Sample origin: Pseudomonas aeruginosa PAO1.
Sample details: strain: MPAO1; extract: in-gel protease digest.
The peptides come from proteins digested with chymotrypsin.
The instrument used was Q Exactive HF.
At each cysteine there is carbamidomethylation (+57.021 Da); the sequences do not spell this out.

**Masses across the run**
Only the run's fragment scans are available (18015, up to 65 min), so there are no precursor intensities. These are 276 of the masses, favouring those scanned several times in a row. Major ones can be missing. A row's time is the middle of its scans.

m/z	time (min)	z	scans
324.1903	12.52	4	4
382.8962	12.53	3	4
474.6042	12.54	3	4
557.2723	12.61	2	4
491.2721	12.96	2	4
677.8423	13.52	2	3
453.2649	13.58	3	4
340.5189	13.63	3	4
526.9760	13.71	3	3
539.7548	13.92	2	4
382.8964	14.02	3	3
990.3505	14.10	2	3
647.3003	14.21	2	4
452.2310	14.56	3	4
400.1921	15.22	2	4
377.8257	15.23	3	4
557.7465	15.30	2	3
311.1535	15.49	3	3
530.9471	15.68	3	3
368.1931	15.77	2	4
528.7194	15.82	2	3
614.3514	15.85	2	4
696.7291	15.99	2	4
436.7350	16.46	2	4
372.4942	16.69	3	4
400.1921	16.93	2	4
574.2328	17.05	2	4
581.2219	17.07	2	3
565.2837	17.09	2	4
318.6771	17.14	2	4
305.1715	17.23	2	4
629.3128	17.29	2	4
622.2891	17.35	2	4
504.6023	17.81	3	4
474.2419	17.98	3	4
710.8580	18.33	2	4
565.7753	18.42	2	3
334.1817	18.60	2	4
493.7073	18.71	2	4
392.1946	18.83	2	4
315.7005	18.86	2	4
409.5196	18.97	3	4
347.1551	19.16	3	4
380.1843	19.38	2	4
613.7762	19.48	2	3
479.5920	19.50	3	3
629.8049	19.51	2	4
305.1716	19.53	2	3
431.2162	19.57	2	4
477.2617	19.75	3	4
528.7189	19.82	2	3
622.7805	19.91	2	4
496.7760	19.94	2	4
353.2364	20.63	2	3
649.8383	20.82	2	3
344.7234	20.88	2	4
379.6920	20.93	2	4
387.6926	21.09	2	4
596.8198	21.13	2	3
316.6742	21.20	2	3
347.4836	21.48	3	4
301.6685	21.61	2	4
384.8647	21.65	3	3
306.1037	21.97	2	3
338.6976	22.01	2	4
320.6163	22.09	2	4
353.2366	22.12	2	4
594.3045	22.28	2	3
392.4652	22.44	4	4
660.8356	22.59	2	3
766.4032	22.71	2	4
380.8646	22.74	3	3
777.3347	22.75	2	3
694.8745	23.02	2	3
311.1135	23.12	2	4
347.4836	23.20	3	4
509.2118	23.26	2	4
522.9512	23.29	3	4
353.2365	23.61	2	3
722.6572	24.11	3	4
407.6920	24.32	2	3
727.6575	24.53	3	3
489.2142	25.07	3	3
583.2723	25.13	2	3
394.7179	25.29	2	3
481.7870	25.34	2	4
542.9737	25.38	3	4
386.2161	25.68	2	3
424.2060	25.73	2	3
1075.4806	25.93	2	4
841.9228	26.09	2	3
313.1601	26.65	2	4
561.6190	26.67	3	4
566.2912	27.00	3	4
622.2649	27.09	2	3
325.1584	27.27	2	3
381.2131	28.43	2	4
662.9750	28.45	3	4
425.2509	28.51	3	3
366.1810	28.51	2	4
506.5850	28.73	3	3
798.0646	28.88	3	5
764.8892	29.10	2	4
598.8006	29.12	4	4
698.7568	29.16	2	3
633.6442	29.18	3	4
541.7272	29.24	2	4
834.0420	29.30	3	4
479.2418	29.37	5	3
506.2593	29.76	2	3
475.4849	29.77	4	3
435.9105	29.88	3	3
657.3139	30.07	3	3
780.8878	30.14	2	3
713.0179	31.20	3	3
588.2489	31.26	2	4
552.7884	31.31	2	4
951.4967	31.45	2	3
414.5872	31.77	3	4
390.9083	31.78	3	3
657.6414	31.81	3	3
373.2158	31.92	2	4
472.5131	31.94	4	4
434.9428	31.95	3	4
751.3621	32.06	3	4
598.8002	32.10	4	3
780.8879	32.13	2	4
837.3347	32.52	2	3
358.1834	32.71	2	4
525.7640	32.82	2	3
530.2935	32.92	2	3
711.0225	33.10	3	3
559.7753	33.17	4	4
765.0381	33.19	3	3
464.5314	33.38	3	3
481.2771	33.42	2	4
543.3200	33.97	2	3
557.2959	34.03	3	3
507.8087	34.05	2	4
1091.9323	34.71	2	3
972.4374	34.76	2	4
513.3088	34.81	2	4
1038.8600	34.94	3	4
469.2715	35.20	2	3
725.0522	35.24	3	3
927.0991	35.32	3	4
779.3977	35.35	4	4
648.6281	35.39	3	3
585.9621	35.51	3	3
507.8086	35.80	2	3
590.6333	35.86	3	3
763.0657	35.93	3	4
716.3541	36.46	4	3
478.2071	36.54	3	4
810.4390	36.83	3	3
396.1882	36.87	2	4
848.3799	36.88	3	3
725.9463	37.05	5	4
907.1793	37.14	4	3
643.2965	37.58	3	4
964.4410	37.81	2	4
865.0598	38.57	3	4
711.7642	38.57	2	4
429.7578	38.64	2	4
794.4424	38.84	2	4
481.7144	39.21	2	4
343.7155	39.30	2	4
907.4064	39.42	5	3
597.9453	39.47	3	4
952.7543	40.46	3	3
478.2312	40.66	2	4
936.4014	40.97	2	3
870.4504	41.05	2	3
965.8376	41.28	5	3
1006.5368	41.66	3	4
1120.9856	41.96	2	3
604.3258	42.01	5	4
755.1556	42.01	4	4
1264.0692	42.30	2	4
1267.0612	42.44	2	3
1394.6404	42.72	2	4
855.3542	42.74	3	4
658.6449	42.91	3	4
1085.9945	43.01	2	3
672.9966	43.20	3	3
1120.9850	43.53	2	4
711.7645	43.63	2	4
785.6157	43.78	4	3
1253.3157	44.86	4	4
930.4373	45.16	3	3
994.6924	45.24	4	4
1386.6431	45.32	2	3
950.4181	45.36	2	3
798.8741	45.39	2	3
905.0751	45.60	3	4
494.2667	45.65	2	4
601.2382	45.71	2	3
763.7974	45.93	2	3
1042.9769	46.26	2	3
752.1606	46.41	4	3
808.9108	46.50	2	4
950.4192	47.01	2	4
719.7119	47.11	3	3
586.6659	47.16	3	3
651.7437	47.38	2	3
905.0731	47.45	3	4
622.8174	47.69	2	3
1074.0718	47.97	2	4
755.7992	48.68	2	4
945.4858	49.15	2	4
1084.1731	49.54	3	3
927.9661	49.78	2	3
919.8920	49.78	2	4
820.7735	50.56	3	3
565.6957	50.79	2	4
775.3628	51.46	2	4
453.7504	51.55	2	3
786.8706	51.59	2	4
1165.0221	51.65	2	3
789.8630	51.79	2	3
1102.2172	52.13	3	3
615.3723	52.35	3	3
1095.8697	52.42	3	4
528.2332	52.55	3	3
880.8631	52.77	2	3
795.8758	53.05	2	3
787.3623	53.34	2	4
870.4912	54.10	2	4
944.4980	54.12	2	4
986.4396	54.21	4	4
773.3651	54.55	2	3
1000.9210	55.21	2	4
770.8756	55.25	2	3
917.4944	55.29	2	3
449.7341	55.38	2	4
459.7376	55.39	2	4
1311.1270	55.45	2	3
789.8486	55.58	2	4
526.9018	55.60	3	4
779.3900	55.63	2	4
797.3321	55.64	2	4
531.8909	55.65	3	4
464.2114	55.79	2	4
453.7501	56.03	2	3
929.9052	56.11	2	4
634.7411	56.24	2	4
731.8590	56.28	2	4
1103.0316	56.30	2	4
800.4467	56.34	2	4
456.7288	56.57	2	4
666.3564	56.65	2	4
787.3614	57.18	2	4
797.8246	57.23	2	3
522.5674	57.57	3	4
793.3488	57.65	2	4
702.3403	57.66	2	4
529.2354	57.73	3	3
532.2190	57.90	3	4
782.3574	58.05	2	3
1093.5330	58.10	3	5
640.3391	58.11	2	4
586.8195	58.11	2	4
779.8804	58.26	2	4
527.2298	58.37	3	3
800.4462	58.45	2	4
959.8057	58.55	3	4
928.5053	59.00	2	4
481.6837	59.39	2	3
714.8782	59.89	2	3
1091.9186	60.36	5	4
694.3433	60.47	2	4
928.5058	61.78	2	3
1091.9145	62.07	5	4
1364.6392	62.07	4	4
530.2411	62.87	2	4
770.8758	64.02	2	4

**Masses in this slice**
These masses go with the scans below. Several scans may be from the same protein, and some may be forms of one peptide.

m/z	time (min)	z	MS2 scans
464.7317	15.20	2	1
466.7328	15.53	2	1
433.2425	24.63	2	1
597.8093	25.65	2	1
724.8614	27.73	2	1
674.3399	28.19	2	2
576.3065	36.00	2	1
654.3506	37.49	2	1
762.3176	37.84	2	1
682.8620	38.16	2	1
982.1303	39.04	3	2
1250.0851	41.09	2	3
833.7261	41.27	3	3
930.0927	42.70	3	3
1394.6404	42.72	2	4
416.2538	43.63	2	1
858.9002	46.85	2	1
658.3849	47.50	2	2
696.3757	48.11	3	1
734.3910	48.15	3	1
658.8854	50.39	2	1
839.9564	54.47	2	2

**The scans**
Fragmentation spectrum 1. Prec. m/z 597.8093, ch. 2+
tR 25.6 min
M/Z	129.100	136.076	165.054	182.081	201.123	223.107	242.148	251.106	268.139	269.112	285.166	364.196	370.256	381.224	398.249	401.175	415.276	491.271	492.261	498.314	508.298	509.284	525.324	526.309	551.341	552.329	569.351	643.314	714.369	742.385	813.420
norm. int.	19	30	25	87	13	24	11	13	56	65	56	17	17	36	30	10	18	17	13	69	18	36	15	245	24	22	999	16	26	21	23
Interpretation: ASGNAKNVALSY
Confidence: 90%
Next best: none
Peak labels: [(182.081, "y1"), (269.112, "y2"), (136.076, "Imm-Y"), (813.420, "b9"), (742.385, "b8"), (643.314, "b7"), (401.175, "b5")]

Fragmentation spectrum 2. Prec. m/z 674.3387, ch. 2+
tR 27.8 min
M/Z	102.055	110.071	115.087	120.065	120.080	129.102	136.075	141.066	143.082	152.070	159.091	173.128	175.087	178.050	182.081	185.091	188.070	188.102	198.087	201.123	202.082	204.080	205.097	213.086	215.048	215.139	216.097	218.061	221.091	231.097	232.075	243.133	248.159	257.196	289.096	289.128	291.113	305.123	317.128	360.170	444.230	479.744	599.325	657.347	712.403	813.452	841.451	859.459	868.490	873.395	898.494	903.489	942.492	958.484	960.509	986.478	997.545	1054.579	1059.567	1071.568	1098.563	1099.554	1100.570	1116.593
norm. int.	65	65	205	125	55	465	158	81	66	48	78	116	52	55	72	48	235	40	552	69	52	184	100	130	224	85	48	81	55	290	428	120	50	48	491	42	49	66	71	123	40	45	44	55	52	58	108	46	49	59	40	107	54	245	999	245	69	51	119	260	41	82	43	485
Interpretation: ACGVGGGRTGIIET
Confidence: 99%
Next best: none
Peak labels: [(960.509, "y10"), (289.096, "b3"), (1116.593, "y12"), (232.075, "b2"), (231.097, "y2-18"), (1071.568, "a12"), (986.478, "b11"), (958.484, "a11"), (204.080, "a2"), (120.065, "y1"), (243.133, "int(IE)"), (1059.567, "y11"), (903.489, "y9"), (215.139, "int(IE-28)"), (1099.554, "b12"), (218.061, "int(CG)"), (317.128, "int(CGV)"), (102.055, "y1-18"), (873.395, "b10"), (942.492, "y10-18")]

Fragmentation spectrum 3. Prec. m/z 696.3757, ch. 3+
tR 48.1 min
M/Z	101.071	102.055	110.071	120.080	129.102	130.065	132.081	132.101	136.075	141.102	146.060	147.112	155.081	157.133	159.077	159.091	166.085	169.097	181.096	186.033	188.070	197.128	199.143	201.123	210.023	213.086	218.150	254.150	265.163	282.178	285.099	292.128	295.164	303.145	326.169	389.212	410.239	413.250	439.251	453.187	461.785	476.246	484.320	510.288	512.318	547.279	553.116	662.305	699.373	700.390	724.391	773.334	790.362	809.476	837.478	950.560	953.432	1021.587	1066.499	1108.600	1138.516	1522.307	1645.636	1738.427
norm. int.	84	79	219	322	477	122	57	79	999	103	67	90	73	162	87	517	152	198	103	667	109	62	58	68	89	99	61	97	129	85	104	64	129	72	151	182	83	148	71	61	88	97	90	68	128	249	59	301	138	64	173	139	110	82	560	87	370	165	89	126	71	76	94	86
Interpretation: VKGGGIPDLIAIYQDASGNAK
Confidence: 99%
Next best: none
Peak labels: [(136.075, "Imm-Y"), (837.478, "b9"), (129.102, "y1-18"), (953.432, "y9"), (662.305, "y7"), (547.279, "y6"), (389.212, "y4"), (724.391, "b8"), (1021.587, "b11"), (326.169, "int(IPD)"), (773.334, "y8-17"), (512.318, "b6"), (790.362, "y8"), (476.246, "y5"), (484.320, "a6"), (147.112, "y1"), (1066.499, "y10"), (950.560, "b10"), (101.071, "Imm-Q"), (410.239, "b9-18(2+)"), (439.251, "int(IPDL)"), (201.123, "y2-17"), (510.288, "int(PDLIA)"), (218.150, "y2")]

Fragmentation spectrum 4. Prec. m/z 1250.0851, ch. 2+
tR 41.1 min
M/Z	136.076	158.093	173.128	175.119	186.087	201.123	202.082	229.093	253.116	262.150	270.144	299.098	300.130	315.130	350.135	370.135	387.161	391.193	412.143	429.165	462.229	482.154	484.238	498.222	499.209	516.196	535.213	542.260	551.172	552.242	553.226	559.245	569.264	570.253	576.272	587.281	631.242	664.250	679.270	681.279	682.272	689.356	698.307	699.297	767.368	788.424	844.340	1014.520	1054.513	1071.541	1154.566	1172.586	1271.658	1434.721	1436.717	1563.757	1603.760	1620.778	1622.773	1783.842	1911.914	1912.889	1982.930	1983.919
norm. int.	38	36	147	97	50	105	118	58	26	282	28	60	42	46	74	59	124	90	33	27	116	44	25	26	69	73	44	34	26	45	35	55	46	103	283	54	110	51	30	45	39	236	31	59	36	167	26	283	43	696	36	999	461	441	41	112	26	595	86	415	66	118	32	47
Interpretation: SISNNAEYGEYVTGPEVINAESR
Confidence: 99%
Next best: none
Peak labels: [(1172.586, "y11"), (1071.541, "y10"), (1620.778, "y15"), (1271.658, "y12"), (1434.721, "y13"), (1783.842, "y16"), (576.272, "y5"), (1014.520, "y9"), (262.150, "y2"), (689.356, "y6"), (788.424, "y7"), (173.128, "a2"), (387.161, "int(SNNA)"), (1912.889, "y17"), (202.082, "int(SN)"), (462.229, "y4"), (1563.757, "y14"), (201.123, "b2"), (570.253, "b6-17"), (175.119, "y1"), (391.193, "y3"), (350.135, "int(EYG)"), (499.209, "b5-17"), (699.297, "b7-17"), (229.093, "int(NN)"), (559.245, "y5-17"), (587.281, "b6"), (186.087, "int(NA)"), (1983.919, "y18"), (569.264, "b6-18"), (315.130, "int(NAE)"), (1054.513, "y10-17"), (300.130, "int(NNA)"), (136.076, "Imm-Y"), (158.093, "y1-17"), (698.307, "b7-18"), (270.144, "b3-18"), (1603.760, "y15-17")]

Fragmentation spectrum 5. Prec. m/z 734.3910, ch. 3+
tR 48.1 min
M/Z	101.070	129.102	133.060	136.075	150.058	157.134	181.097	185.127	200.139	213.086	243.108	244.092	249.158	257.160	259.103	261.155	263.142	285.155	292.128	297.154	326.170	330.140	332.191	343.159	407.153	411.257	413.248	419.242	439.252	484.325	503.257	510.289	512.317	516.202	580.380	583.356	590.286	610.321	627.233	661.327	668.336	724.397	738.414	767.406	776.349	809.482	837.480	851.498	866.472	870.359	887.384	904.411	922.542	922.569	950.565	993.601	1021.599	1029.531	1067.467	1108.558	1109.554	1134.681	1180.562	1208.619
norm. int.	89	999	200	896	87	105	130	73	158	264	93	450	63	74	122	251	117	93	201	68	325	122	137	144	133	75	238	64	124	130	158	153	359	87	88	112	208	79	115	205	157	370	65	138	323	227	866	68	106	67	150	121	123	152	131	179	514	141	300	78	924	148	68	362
Compared with scan 3, this peptide measures about 114.05 Da heavier. Shared peaks include that scan's b6, b8, b9, b10 and b11. Shifted by that mass: that scan's y1 to 261.155 (y2 here), y2 to 332.191 (y3 here), y4 to 503.257 (y5 here), y5 to 590.286 (y6 here), y6 to 661.327 (y7 here).
Interpretation: VKGGGIPDLIAIYQDASGNAKN
Confidence: 99%
Next best: none
Peak labels: [(136.075, "Imm-Y"), (837.480, "b9"), (1021.599, "b11"), (244.092, "int(QD)"), (724.397, "b8"), (512.317, "b6"), (326.170, "int(IPD)"), (776.349, "y8"), (1067.467, "y10"), (213.086, "int(PD)"), (261.155, "y2"), (809.482, "a9"), (590.286, "y6"), (661.327, "y7"), (292.128, "int(YQ)"), (133.060, "y1"), (993.601, "a11"), (503.257, "y5"), (200.139, "int(AK)"), (510.289, "int(PDLIA)"), (922.569, "a10"), (887.384, "y9-17"), (1134.681, "b12"), (332.191, "y3"), (407.153, "int(YQD)"), (950.565, "b10"), (484.325, "a6"), (439.252, "int(IPDL)"), (259.103, "int(SGN)"), (330.140, "int(ASGN)"), (904.411, "y9"), (157.134, "int(IA-28)"), (243.108, "int(GNA)"), (285.155, "int(GGGI)"), (101.070, "Imm-Q"), (185.127, "int(IA)"), (1180.562, "y11"), (419.242, "b9(2+)")]

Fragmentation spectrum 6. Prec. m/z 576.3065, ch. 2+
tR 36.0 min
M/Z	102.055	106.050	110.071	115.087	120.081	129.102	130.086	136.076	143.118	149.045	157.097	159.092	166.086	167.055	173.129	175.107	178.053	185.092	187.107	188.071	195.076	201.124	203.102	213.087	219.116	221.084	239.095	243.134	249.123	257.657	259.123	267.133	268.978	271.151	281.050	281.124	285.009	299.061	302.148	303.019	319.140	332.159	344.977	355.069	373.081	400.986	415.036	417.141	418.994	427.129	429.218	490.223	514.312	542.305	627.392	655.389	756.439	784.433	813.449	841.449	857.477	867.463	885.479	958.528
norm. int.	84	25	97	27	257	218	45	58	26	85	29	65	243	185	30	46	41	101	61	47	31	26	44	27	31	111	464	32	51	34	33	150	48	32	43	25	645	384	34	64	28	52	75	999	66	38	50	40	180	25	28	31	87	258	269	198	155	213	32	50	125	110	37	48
Interpretation: GGRTGIIETTF
Confidence: 99%
Next best: none
Peak labels: [(627.392, "a7"), (542.305, "b6"), (120.081, "Imm-F"), (166.086, "y1"), (784.433, "b8"), (655.389, "b7"), (756.439, "a8"), (267.133, "y2"), (867.463, "b9-18"), (514.312, "a6"), (102.055, "Imm-E"), (249.123, "y2-18"), (885.479, "b9"), (271.151, "b3"), (429.218, "b5")]

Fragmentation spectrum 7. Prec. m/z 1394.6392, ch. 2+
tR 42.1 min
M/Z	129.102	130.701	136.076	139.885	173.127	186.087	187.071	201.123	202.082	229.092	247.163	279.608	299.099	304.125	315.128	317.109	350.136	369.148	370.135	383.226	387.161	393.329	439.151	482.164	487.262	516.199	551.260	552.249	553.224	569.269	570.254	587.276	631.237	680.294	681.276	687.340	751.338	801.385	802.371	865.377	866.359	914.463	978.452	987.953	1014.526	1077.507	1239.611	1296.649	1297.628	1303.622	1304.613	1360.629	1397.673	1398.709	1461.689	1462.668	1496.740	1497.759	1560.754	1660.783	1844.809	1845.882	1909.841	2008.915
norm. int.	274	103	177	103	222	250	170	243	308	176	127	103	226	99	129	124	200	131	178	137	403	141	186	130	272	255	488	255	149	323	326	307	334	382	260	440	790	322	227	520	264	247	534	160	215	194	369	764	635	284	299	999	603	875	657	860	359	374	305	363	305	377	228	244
Relative to scan 4, the neutral mass is about 289.11 Da heavier. Shared peaks include that scan's b2 and b6. Shifted by that mass: that scan's y2 to 551.260 (y5 here), y3 to 680.294 (y6 here), y4 to 751.338 (y7 here), y5 to 865.377 (y8 here), y6 to 978.452 (y9 here).
Interpretation: SISNNAEYGEYVTGPEVINAESRAAM(ox)
Confidence: 90%
Next best: none
Peak labels: [(1360.629, "y13"), (751.338, "y7"), (1296.649, "y13-64"), (1461.689, "y14"), (978.452, "y9"), (865.377, "y8"), (551.260, "y5"), (687.340, "y7-64"), (387.161, "int(SNNA)"), (680.294, "y6"), (1845.882, "y18-64"), (570.254, "b6-17"), (569.269, "b6-18"), (587.276, "b6"), (1560.754, "y15"), (1303.622, "y12"), (487.262, "y5-64"), (914.463, "y9-64"), (201.123, "b2"), (173.127, "a2"), (1077.507, "y10"), (136.076, "Imm-Y"), (315.128, "int(NAE)")]

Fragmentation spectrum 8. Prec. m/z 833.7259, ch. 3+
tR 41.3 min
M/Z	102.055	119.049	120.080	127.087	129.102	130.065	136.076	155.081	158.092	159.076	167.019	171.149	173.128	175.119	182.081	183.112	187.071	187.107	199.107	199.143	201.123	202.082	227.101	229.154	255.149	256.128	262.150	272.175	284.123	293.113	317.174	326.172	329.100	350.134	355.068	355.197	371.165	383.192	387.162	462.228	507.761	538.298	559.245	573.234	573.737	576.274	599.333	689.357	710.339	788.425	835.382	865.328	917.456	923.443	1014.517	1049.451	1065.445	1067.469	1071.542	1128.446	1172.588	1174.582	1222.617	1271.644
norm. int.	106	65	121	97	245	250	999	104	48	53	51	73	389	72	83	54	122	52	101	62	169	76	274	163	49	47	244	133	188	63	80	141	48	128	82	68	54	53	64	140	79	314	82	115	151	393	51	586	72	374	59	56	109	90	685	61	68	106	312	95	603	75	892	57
Same neutral mass as scan 4, in a different charge state and at about the same time. Shared peaks include scan 4's y4, y5, y6, y7, y9, y10, y11 and y12.
Interpretation: SISNNAEYGEYVTGPEVINAESR
Confidence: 99%
Next best: none
Peak labels: [(136.076, "Imm-Y"), (1014.517, "y9"), (1172.588, "y11"), (689.357, "y6"), (576.274, "y5"), (173.128, "a2"), (788.425, "y7"), (1071.542, "y10"), (227.101, "int(PE)"), (262.150, "y2"), (284.123, "int(GPE)"), (201.123, "b2"), (326.172, "int(PEV)"), (462.228, "y4"), (350.134, "int(EYG)"), (187.071, "int(GE)"), (917.456, "y8"), (102.055, "Imm-E"), (155.081, "int(GP)"), (199.107, "int(PE-28)"), (127.087, "int(GP-28)"), (559.245, "y5-17"), (507.761, "y9(2+)"), (202.082, "int(SN)"), (175.119, "y1"), (1065.445, "b10"), (355.197, "int(VTGP)"), (387.162, "int(SNNA)"), (293.113, "int(EY)"), (1271.644, "y12"), (183.112, "b2-18"), (383.192, "int(GPEV)"), (159.076, "int(TG)"), (158.092, "y1-17"), (256.128, "int(TGP)")]

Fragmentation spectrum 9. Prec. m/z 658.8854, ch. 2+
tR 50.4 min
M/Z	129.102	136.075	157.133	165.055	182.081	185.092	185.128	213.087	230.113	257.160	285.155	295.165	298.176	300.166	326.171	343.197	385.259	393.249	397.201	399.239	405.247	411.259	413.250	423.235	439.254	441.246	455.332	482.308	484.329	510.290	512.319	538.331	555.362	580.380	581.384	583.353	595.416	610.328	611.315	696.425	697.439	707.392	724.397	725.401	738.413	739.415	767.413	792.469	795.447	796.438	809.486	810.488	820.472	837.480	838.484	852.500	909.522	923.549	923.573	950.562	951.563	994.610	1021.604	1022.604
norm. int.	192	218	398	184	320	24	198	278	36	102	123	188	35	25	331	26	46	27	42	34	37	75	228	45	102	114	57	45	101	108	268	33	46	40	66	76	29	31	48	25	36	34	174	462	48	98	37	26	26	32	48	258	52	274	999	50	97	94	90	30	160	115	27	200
Interpretation: VKGGGIPDLIAIY picked at isotope +1
Confidence: 99%
Next best: none
Peak labels: [(838.484, "b9 M+1"), (725.401, "b8 M+1"), (326.171, "int(IPD)"), (182.081, "y1"), (837.480, "b9"), (512.319, "b6"), (810.488, "a9 M+1"), (136.075, "Imm-Y"), (1022.604, "b11 M+1"), (295.165, "y2"), (724.397, "b8"), (951.563, "b10 M+1"), (285.155, "int(GGGI)"), (510.290, "int(PDLIA)"), (439.254, "int(IPDL)"), (809.486, "a9"), (399.239, "b5"), (707.392, "y6"), (950.562, "b10"), (1021.604, "b11"), (300.166, "int(KGGG)")]

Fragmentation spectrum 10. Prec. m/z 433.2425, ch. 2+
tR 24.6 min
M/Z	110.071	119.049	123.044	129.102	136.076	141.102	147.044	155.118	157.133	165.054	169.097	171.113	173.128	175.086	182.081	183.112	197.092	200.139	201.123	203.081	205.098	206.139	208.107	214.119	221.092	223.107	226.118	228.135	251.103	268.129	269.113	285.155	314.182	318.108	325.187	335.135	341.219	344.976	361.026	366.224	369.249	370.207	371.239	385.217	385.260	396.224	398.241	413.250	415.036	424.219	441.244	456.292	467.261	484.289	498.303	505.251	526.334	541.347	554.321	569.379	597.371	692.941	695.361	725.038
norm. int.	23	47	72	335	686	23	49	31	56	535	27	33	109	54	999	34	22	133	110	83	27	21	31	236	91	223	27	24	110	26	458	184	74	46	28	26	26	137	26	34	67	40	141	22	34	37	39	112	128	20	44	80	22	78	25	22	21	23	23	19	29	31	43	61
Against scan 1, this peptide measures about 329.13 Da lighter. Shared peaks include that scan's y1 and y2. Moved by the same mass: that scan's b7 to 314.182 (b3 here), b8 to 413.250 (b4 here), b9 to 484.289 (b5 here).
Interpretation: AKNVALSY
Confidence: 99%
Next best: none
Peak labels: [(182.081, "y1"), (136.076, "Imm-Y"), (269.113, "y2"), (214.119, "int(NV)"), (285.155, "int(NVA)"), (200.139, "b2"), (413.250, "b4"), (201.123, "int(LS)"), (251.103, "y2-18"), (173.128, "int(LS-28)"), (456.292, "a5"), (484.289, "b5"), (314.182, "b3"), (398.241, "int(NVAL)"), (396.224, "b4-17"), (183.112, "b2-17"), (171.113, "int(VA)"), (597.371, "b6"), (467.261, "b5-17"), (569.379, "a6")]

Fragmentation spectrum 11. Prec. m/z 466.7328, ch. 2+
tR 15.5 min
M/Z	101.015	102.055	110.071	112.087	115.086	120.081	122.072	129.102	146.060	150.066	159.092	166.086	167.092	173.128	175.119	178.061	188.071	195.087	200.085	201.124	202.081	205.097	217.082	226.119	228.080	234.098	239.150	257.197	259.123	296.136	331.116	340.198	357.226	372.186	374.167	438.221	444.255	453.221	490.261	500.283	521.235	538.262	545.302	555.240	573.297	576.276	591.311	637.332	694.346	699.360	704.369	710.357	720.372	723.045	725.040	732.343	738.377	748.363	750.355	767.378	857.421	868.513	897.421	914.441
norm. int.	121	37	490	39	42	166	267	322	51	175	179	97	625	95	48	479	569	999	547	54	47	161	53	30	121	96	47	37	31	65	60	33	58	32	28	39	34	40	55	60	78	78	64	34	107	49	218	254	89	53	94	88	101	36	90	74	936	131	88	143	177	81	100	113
Interpretation: GHTVRSEF
Confidence: 99%
Next best: none
Peak labels: [(195.087, "b2"), (738.377, "y6"), (167.092, "a2"), (110.071, "Imm-H"), (637.332, "y5"), (857.421, "y7-18"), (120.081, "Imm-F"), (767.378, "b7"), (720.372, "y6-18"), (166.086, "y1"), (173.128, "int(TV-28)"), (750.355, "b7-17"), (538.262, "y4"), (521.235, "y4-17"), (296.136, "b3"), (357.226, "int(TVR)"), (201.124, "int(TV)"), (217.082, "int(SE)"), (112.087, "Imm-R-17"), (438.221, "y7(2+)"), (102.055, "Imm-E"), (444.255, "int(TVRS)")]

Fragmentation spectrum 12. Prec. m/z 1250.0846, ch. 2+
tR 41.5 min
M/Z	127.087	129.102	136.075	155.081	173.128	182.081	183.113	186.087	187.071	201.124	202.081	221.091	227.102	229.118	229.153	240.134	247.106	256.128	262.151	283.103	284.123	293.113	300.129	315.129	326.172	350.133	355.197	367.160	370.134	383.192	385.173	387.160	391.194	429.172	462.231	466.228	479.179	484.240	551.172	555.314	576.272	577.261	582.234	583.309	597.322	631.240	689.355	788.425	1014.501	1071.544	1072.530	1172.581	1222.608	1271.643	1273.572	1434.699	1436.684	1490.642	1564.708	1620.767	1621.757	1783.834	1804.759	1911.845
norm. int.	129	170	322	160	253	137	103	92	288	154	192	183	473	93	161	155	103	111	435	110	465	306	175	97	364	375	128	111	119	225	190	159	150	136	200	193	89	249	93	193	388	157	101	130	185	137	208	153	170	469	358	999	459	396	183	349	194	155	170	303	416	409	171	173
Same precursor as scan 4 and at about the same time. Recurring here: that scan's y6, y7, y10, y11, y12, y13, y15 and y16.
Interpretation: SISNNAEYGEYVTGPEVINAESR
Confidence: 99%
Next best: none
Peak labels: [(1172.581, "y11"), (1071.544, "y10"), (284.123, "int(GPE)"), (262.151, "y2"), (1621.757, "y15 M+1"), (1783.834, "y16"), (1271.643, "y12"), (576.272, "y5"), (350.133, "int(EYG)"), (326.172, "int(PEV)"), (1434.699, "y13"), (136.075, "Imm-Y"), (1620.767, "y15"), (173.128, "a2"), (383.192, "int(GPEV)"), (689.355, "y6"), (462.231, "y4"), (385.173, "b4-17"), (300.129, "int(NNA)"), (1564.708, "b15-18"), (387.160, "int(SNNA)"), (201.124, "b2"), (788.425, "y7"), (391.194, "y3"), (429.172, "int(NNAE)"), (355.197, "int(VTGP)"), (256.128, "int(TGP)"), (183.113, "b2-18"), (315.129, "int(NAE)"), (479.179, "int(EYGE)")]

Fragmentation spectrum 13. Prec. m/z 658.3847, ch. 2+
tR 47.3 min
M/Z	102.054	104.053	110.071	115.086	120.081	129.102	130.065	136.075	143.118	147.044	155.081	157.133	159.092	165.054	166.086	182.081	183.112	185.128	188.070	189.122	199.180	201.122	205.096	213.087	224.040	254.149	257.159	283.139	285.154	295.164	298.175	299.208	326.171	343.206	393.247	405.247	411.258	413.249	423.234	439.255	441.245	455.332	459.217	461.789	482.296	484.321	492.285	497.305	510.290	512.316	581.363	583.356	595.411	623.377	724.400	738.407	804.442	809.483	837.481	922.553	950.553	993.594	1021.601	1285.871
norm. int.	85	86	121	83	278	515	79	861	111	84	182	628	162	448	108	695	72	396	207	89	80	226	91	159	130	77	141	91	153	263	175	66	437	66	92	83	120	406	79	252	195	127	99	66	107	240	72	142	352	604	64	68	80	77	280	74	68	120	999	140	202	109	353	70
Compared with scan 3, this peptide measures about 771.35 Da lighter. Recurring here: scan 3's b6, b8, b9 and b11. Moved by the same mass: scan 3's y9 to 182.081 (y1 here).
Interpretation: VKGGGIPDLIAIY
Confidence: 99%
Next best: none
Peak labels: [(837.481, "b9"), (136.075, "Imm-Y"), (182.081, "y1"), (512.316, "b6"), (326.171, "int(IPD)"), (1021.601, "b11"), (510.290, "int(PDLIA)"), (724.400, "b8"), (295.164, "y2"), (439.255, "int(IPDL)"), (484.321, "a6"), (285.154, "int(GGGI)"), (809.483, "a9"), (623.377, "int(PDLIAI)"), (804.442, "y7")]

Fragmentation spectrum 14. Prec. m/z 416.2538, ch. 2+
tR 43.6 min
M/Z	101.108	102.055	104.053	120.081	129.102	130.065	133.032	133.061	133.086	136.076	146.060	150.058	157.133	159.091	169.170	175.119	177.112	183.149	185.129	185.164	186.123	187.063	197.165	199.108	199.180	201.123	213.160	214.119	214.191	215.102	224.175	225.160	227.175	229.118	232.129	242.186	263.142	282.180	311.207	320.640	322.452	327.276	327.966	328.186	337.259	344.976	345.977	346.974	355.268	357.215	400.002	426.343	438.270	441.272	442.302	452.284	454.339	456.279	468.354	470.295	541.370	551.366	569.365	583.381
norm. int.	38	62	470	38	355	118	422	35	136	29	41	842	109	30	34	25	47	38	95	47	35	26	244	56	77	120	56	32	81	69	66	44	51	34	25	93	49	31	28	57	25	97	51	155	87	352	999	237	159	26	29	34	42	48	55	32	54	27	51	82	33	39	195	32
Interpretation: KLIVDLM
Confidence: 99%
Next best: none
Peak labels: [(150.058, "y1"), (104.053, "Imm-M"), (569.365, "b5"), (355.268, "b3"), (328.186, "int(IVD)"), (327.276, "a3"), (242.186, "b2"), (337.259, "b3-18"), (214.191, "a2"), (224.175, "b2-18"), (454.339, "b4"), (263.142, "y2"), (441.272, "int(LIVD)"), (225.160, "b2-17"), (101.108, "a1"), (426.343, "a4"), (541.370, "a5")]

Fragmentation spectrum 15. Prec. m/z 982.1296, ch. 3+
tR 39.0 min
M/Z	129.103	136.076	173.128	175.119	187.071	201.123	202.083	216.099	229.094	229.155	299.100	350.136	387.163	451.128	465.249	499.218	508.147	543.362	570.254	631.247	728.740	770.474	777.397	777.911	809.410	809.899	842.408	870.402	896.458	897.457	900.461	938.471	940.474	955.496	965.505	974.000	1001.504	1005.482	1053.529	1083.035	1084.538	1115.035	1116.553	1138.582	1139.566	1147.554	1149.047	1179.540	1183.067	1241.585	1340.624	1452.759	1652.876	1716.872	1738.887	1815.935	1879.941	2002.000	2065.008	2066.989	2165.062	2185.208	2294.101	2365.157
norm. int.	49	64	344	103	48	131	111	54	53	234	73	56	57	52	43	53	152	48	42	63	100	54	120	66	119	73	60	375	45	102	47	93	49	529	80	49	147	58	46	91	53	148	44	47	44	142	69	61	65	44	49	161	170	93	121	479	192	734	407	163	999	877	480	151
Compared with scan 8, this peptide measures about 445.21 Da heavier. Recurring here: that scan's b2 and y1. Moved by the same mass: scan 8's y12 to 1716.872 (y16 here).
Interpretation: SISNNAEYGEYVTGPEVINAESRAAM(ox)R
Confidence: 85%
Next best: none
Peak labels: [(2165.062, "y20-64"), (2002.000, "y19-64"), (2294.101, "y21-64"), (1815.935, "y17-64"), (173.128, "a2"), (1879.941, "y17"), (1652.876, "y16-64"), (1452.759, "y14-64"), (2365.157, "y22-64"), (1115.035, "y20(2+)"), (201.123, "b2"), (809.410, "y15(2+)"), (175.119, "y1"), (1716.872, "y16"), (1083.035, "y20-64(2+)"), (136.076, "Imm-Y"), (499.218, "b5-17"), (940.474, "y17(2+)"), (1116.553, "y10-18"), (570.254, "b6-17")]

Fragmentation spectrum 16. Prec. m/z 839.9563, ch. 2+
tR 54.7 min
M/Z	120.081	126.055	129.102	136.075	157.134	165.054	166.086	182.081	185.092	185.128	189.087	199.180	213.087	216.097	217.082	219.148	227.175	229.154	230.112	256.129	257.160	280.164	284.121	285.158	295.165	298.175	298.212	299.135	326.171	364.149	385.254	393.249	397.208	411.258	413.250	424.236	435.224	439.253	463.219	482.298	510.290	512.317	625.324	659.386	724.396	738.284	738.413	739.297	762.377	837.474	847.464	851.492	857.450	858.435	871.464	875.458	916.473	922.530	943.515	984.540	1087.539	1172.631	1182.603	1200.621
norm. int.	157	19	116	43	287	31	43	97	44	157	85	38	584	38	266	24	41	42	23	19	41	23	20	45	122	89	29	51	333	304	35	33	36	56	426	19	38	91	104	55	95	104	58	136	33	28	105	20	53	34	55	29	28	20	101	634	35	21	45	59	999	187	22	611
Compared with scan 13, the neutral mass is about 363.14 Da heavier. Recurring here: scan 13's y1 and y2. Shifted by that mass: scan 13's b6 to 875.458 (b9 here), b8 to 1087.539 (b11 here), b9 to 1200.621 (b12 here).
Interpretation: SEFVKGGGIPDLIAIY
Confidence: 99%
Next best: none
Peak labels: [(1087.539, "b11"), (875.458, "b9"), (1200.621, "b12"), (213.087, "int(PD)"), (326.171, "int(IPD)"), (364.149, "b3"), (157.134, "int(IA-28)"), (217.082, "b2"), (1172.631, "a12"), (120.081, "Imm-F"), (185.128, "int(IA)"), (295.165, "y2"), (463.219, "b4"), (182.081, "y1"), (510.290, "int(PDLIA)"), (439.253, "int(IPDL)"), (189.087, "a2"), (847.464, "a9"), (762.377, "b8"), (285.158, "int(GGGI)"), (185.092, "int(PD-28)"), (136.075, "Imm-Y"), (227.175, "int(LI)"), (199.180, "int(LI-28)"), (435.224, "a4"), (298.212, "int(LIA)"), (857.450, "b9-18"), (1182.603, "b12-18"), (858.435, "b9-17")]

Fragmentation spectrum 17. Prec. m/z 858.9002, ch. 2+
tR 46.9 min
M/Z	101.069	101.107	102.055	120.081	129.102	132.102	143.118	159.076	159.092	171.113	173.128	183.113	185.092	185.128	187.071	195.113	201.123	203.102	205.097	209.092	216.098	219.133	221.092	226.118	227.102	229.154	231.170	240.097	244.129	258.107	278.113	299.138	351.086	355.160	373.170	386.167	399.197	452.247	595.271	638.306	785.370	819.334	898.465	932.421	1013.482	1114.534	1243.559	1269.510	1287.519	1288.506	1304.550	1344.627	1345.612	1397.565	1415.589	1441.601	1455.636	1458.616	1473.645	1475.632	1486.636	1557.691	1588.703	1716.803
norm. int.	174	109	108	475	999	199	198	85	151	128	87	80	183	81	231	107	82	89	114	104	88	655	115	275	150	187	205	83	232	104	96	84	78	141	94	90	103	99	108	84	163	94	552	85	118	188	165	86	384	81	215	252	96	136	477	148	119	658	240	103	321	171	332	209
Interpretation: KDETETDLFGEQAVL + a sodium ion in place of a proton (+21.982 Da) (site open)
Confidence: 90%
Next best: none
Peak labels: [(898.465, "y8"), (1415.589, "b12"), (120.081, "Imm-F"), (1287.519, "b11"), (1588.703, "y14"), (1486.636, "b13"), (226.118, "b2-18"), (1344.627, "y12"), (1473.645, "y13"), (244.129, "b2"), (231.170, "y2"), (132.102, "y1"), (143.118, "int(AV-28)"), (1114.534, "y10"), (101.069, "Imm-Q"), (1243.559, "y11"), (785.370, "y7"), (227.102, "b2-17"), (355.160, "b3-18"), (1397.565, "b12-18"), (171.113, "int(AV)"), (1455.636, "y13-18"), (1013.482, "y9"), (205.097, "int(FG)"), (101.107, "a1"), (102.055, "Imm-E"), (819.334, "b7"), (373.170, "b3"), (1269.510, "b11-18"), (932.421, "b8"), (638.306, "y6")]

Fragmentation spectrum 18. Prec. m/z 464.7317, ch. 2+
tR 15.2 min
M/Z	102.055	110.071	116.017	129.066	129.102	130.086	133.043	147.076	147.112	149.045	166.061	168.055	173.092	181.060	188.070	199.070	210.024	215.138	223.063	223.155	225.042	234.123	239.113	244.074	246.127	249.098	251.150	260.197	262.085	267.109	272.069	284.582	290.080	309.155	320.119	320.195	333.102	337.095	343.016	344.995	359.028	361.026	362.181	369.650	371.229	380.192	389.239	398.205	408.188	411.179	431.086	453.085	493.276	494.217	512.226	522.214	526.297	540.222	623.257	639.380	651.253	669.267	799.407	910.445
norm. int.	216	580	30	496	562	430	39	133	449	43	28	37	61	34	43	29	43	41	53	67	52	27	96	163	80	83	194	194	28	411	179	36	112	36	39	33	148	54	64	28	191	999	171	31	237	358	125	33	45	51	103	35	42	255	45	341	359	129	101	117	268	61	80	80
Interpretation: ECLHELK
Confidence: 99%
Next best: none
Peak labels: [(110.071, "Imm-H"), (129.102, "y1-18"), (147.112, "y1"), (130.086, "y1-17"), (267.109, "int(HE)"), (526.297, "y4"), (380.192, "int(LHE)"), (522.214, "b4-18"), (651.253, "b5-18"), (371.229, "y3-18"), (102.055, "a1"), (251.150, "int(LH)"), (260.197, "y2"), (272.069, "b2-18"), (362.181, "int(LHE-18)"), (540.222, "b4"), (389.239, "y3"), (639.380, "y5"), (290.080, "b2"), (239.113, "int(HE-28)"), (249.098, "int(HE-18)"), (799.407, "y6"), (223.155, "int(LH-28)"), (669.267, "b5"), (411.179, "int(CLH)"), (512.226, "a4"), (493.276, "int(LHEL)"), (133.043, "Imm-C(cam)"), (320.195, "y5(2+)"), (262.085, "a2")]

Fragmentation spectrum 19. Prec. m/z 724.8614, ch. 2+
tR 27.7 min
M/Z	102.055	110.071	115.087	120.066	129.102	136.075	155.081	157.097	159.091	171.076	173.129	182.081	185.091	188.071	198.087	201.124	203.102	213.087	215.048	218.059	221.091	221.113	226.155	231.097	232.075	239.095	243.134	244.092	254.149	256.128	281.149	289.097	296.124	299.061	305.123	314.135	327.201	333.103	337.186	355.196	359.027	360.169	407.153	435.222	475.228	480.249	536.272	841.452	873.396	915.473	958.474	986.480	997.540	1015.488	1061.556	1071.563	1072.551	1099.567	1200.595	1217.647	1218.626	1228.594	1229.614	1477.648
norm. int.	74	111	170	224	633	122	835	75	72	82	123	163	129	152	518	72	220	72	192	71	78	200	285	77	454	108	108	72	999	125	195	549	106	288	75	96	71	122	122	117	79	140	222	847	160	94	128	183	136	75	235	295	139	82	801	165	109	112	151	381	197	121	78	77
Against scan 2, this peptide measures about 101.05 Da heavier. The peaks in common include scan 2's b2, b3, b10, b11, b12 and y1. Moved by the same mass: scan 2's y10 to 1061.556 (y11 here), y12 to 1217.647 (y13 here).
Interpretation: ACGVGGGRTGIIETT
Confidence: 99%
Next best: none
Peak labels: [(1061.556, "y11"), (289.097, "b3"), (232.075, "b2"), (1217.647, "y13"), (986.480, "b11"), (120.066, "y1"), (203.102, "y2-18"), (221.113, "y2"), (873.396, "b10"), (1099.567, "b12"), (102.055, "y1-18")]

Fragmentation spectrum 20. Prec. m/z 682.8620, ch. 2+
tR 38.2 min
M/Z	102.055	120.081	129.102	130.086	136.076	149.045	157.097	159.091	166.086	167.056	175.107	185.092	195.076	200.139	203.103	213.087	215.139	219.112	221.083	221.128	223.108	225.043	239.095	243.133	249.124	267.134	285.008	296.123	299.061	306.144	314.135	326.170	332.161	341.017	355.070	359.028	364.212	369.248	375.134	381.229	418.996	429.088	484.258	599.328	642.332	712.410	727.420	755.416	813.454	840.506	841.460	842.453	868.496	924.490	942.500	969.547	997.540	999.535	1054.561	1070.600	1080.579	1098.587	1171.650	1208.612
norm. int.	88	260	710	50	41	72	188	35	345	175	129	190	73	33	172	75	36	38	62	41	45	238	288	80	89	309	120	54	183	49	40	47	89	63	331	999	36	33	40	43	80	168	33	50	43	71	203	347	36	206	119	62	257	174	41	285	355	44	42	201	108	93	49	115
Against scan 6, the neutral mass is about 213.11 Da heavier. The peaks in common include that scan's y1 and y2. Shifted by that mass: scan 6's b3 to 484.258 (b6 here), b5 to 642.332 (b8 here), b6 to 755.416 (b9 here), b7 to 868.496 (b10 here), b8 to 997.540 (b11 here).
Interpretation: GVGGGRTGIIETTF
Confidence: 99%
Next best: none
Peak labels: [(129.102, "a2"), (997.540, "b11"), (755.416, "b9"), (166.086, "y1"), (267.134, "y2"), (969.547, "a11"), (120.081, "Imm-F"), (868.496, "b10"), (840.506, "a10"), (727.420, "a9"), (1070.600, "a12"), (157.097, "b2"), (1208.612, "y12"), (1080.579, "b12-18"), (1098.587, "b12"), (249.124, "y2-18"), (102.055, "Imm-E"), (642.332, "b8"), (484.258, "b6")]

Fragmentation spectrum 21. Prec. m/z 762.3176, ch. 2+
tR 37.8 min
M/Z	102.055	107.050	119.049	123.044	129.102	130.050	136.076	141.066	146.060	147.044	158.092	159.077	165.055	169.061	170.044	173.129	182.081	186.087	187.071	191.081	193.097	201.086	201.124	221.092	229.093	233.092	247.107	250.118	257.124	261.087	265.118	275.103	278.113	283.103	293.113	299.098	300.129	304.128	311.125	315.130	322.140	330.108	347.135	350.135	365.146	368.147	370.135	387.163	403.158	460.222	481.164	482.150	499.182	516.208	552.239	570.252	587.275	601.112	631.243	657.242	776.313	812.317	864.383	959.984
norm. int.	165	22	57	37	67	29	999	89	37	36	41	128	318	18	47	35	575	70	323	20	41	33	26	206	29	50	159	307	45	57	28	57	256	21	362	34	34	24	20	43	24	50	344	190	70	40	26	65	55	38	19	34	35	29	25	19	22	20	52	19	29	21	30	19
Interpretation: NYSISNNAEYGEY
Confidence: 99%
Next best: none
Peak labels: [(136.076, "Imm-Y"), (182.081, "y1"), (293.113, "y2-18"), (347.135, "b3-18"), (187.071, "int(GE)"), (250.118, "a2"), (278.113, "b2"), (221.092, "int(YG)"), (350.135, "y3-18"), (102.055, "Imm-E"), (159.077, "int(GE-28)"), (365.146, "b3"), (186.087, "int(NA)"), (387.163, "int(SNNA)"), (261.087, "b2-17"), (315.130, "int(NAE)"), (158.092, "int(NA-28)"), (193.097, "int(YG-28)"), (368.147, "y3"), (460.222, "b4-18"), (173.129, "int(SI-28)"), (300.129, "int(NNA)"), (201.086, "int(AE)"), (864.383, "b8"), (776.313, "b7-17"), (229.093, "int(NN)"), (201.124, "int(SI)"), (311.125, "y2"), (169.061, "int(GE-18)")]

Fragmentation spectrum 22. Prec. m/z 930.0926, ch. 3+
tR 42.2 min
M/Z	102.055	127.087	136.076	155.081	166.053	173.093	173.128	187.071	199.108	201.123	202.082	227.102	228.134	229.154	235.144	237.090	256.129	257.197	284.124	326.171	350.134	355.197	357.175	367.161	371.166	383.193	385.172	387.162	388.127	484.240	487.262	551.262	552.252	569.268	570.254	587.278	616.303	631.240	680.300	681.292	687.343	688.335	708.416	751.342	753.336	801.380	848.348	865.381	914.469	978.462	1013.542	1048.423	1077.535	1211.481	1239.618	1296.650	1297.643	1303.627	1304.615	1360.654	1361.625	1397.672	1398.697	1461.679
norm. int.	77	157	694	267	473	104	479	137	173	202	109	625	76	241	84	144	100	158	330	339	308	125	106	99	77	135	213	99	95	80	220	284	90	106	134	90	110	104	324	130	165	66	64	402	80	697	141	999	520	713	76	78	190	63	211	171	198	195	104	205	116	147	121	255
The same neutral mass as scan 7, at another charge and at about the same time. Shared peaks include that scan's y5, y6, y7, y8, y9, y12, y13 and y14.
Interpretation: SISNNAEYGEYVTGPEVINAESRAAM(ox)
Confidence: 99%
Next best: none
Peak labels: [(865.381, "y8"), (978.462, "y9"), (801.380, "y8-64"), (136.076, "Imm-Y"), (227.102, "int(PE)"), (914.469, "y9-64"), (173.128, "a2"), (166.053, "y1"), (751.342, "y7"), (326.171, "int(PEV)"), (284.124, "int(GPE)"), (680.300, "y6"), (350.134, "int(EYG)"), (551.262, "y5"), (155.081, "int(GP)"), (1461.679, "y14"), (487.262, "y5-64"), (385.172, "b4-17"), (1360.654, "y13"), (201.123, "b2"), (1297.643, "y13-64 M+1"), (1303.627, "y12"), (1077.535, "y10"), (199.108, "int(PE-28)"), (1296.650, "y13-64"), (687.343, "y7-64"), (127.087, "int(GP-28)"), (237.090, "y2"), (848.348, "y8-17"), (187.071, "int(GE)"), (383.193, "int(GPEV)"), (570.254, "b6-17"), (355.197, "int(VTGP)"), (616.303, "y6-64"), (202.082, "int(SN)"), (569.268, "b6-18"), (173.093, "y2-64"), (256.129, "int(TGP)"), (387.162, "int(SNNA)"), (587.278, "b6"), (1048.423, "b10-17"), (102.055, "Imm-E"), (228.134, "int(IN)"), (1013.542, "y10-64"), (1211.481, "b11-17")]

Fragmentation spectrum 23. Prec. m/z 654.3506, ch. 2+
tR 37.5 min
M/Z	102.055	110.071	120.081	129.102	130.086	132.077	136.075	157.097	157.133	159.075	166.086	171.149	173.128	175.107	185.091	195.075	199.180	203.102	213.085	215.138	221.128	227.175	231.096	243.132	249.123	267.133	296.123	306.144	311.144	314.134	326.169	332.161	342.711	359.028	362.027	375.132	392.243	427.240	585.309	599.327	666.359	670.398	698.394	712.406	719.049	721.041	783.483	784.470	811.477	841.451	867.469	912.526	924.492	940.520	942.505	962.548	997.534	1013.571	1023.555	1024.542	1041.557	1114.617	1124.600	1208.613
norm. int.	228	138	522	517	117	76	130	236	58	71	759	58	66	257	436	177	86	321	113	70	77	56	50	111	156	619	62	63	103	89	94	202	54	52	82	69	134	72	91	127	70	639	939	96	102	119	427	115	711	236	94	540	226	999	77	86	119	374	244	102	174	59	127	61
Compared with scan 20, this peptide measures about 57.02 Da lighter. Shared peaks include that scan's y1 and y2. Moved by the same mass: scan 20's b6 to 427.240 (b5 here), b8 to 585.309 (b7 here), b9 to 698.394 (b8 here), b10 to 811.477 (b9 here), b11 to 940.520 (b10 here).
Interpretation: VGGGRTGIIETTF
Confidence: 99%
Next best: none
Peak labels: [(940.520, "b10"), (698.394, "b8"), (166.086, "y1"), (811.477, "b9"), (670.398, "a8"), (267.133, "y2"), (912.526, "a10"), (120.081, "Imm-F"), (129.102, "a2"), (185.091, "int(TT-18)"), (783.483, "a9"), (1013.571, "a11"), (203.102, "int(TT)"), (175.107, "int(TT-28)"), (1023.555, "b11-18"), (157.097, "b2"), (102.055, "Imm-E"), (1041.557, "b11"), (249.123, "y2-18"), (1124.600, "b12-18"), (213.085, "int(ET-18)"), (243.132, "int(IE)"), (1024.542, "b11-17"), (585.309, "b7"), (199.180, "int(II-28)"), (427.240, "b5"), (159.075, "int(TG)"), (215.138, "int(IE-28)"), (227.175, "int(II)"), (231.096, "int(ET)")]

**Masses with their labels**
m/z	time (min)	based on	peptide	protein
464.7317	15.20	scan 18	ECLHELK	ilvC
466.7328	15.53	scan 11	GHTVRSEF	ilvC
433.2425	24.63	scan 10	AKNVALSY	ilvC
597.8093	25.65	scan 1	ASGNAKNVALSY	ilvC
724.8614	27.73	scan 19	ACGVGGGRTGIIETT	ilvC
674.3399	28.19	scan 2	ACGVGGGRTGIIET	ilvC
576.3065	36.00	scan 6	GGRTGIIETTF	ilvC
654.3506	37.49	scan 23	VGGGRTGIIETTF	ilvC
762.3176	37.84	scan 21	NYSISNNAEYGEY	ilvC
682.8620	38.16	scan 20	GVGGGRTGIIETTF	ilvC
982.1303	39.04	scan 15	SISNNAEYGEYVTGPEVINAESRAAM(ox)R	ilvC
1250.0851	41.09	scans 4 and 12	SISNNAEYGEYVTGPEVINAESR	ilvC
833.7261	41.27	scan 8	SISNNAEYGEYVTGPEVINAESR	ilvC
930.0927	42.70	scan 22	SISNNAEYGEYVTGPEVINAESRAAM(ox)	ilvC
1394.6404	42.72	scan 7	SISNNAEYGEYVTGPEVINAESRAAM(ox)	ilvC
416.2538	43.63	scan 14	KLIVDLM	ilvC
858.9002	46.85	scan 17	KDETETDLFGEQAVL with a sodium ion in place of a proton (+21.982 Da) (unlocalised)	ilvC
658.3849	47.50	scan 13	VKGGGIPDLIAIY	ilvC
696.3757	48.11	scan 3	VKGGGIPDLIAIYQDASGNAK	ilvC
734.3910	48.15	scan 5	VKGGGIPDLIAIYQDASGNAKN	ilvC
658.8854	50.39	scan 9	VKGGGIPDLIAIY picked at isotope +1	ilvC
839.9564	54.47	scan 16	SEFVKGGGIPDLIAIY	ilvC

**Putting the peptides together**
- Scans 1, 2, 3, 4, 5, 6, 7, 8, 9, 10, 11, 12, 13, 14, 15, 16, 17, 18, 19, 20, 21, 22 and 23: 19 peptides of Ketol-acid reductoisomerase (NADP(+)) (ilvC, Q9HVA2). These scans cover residues 133-198, 226-238 and 247-275 of its 338 residues.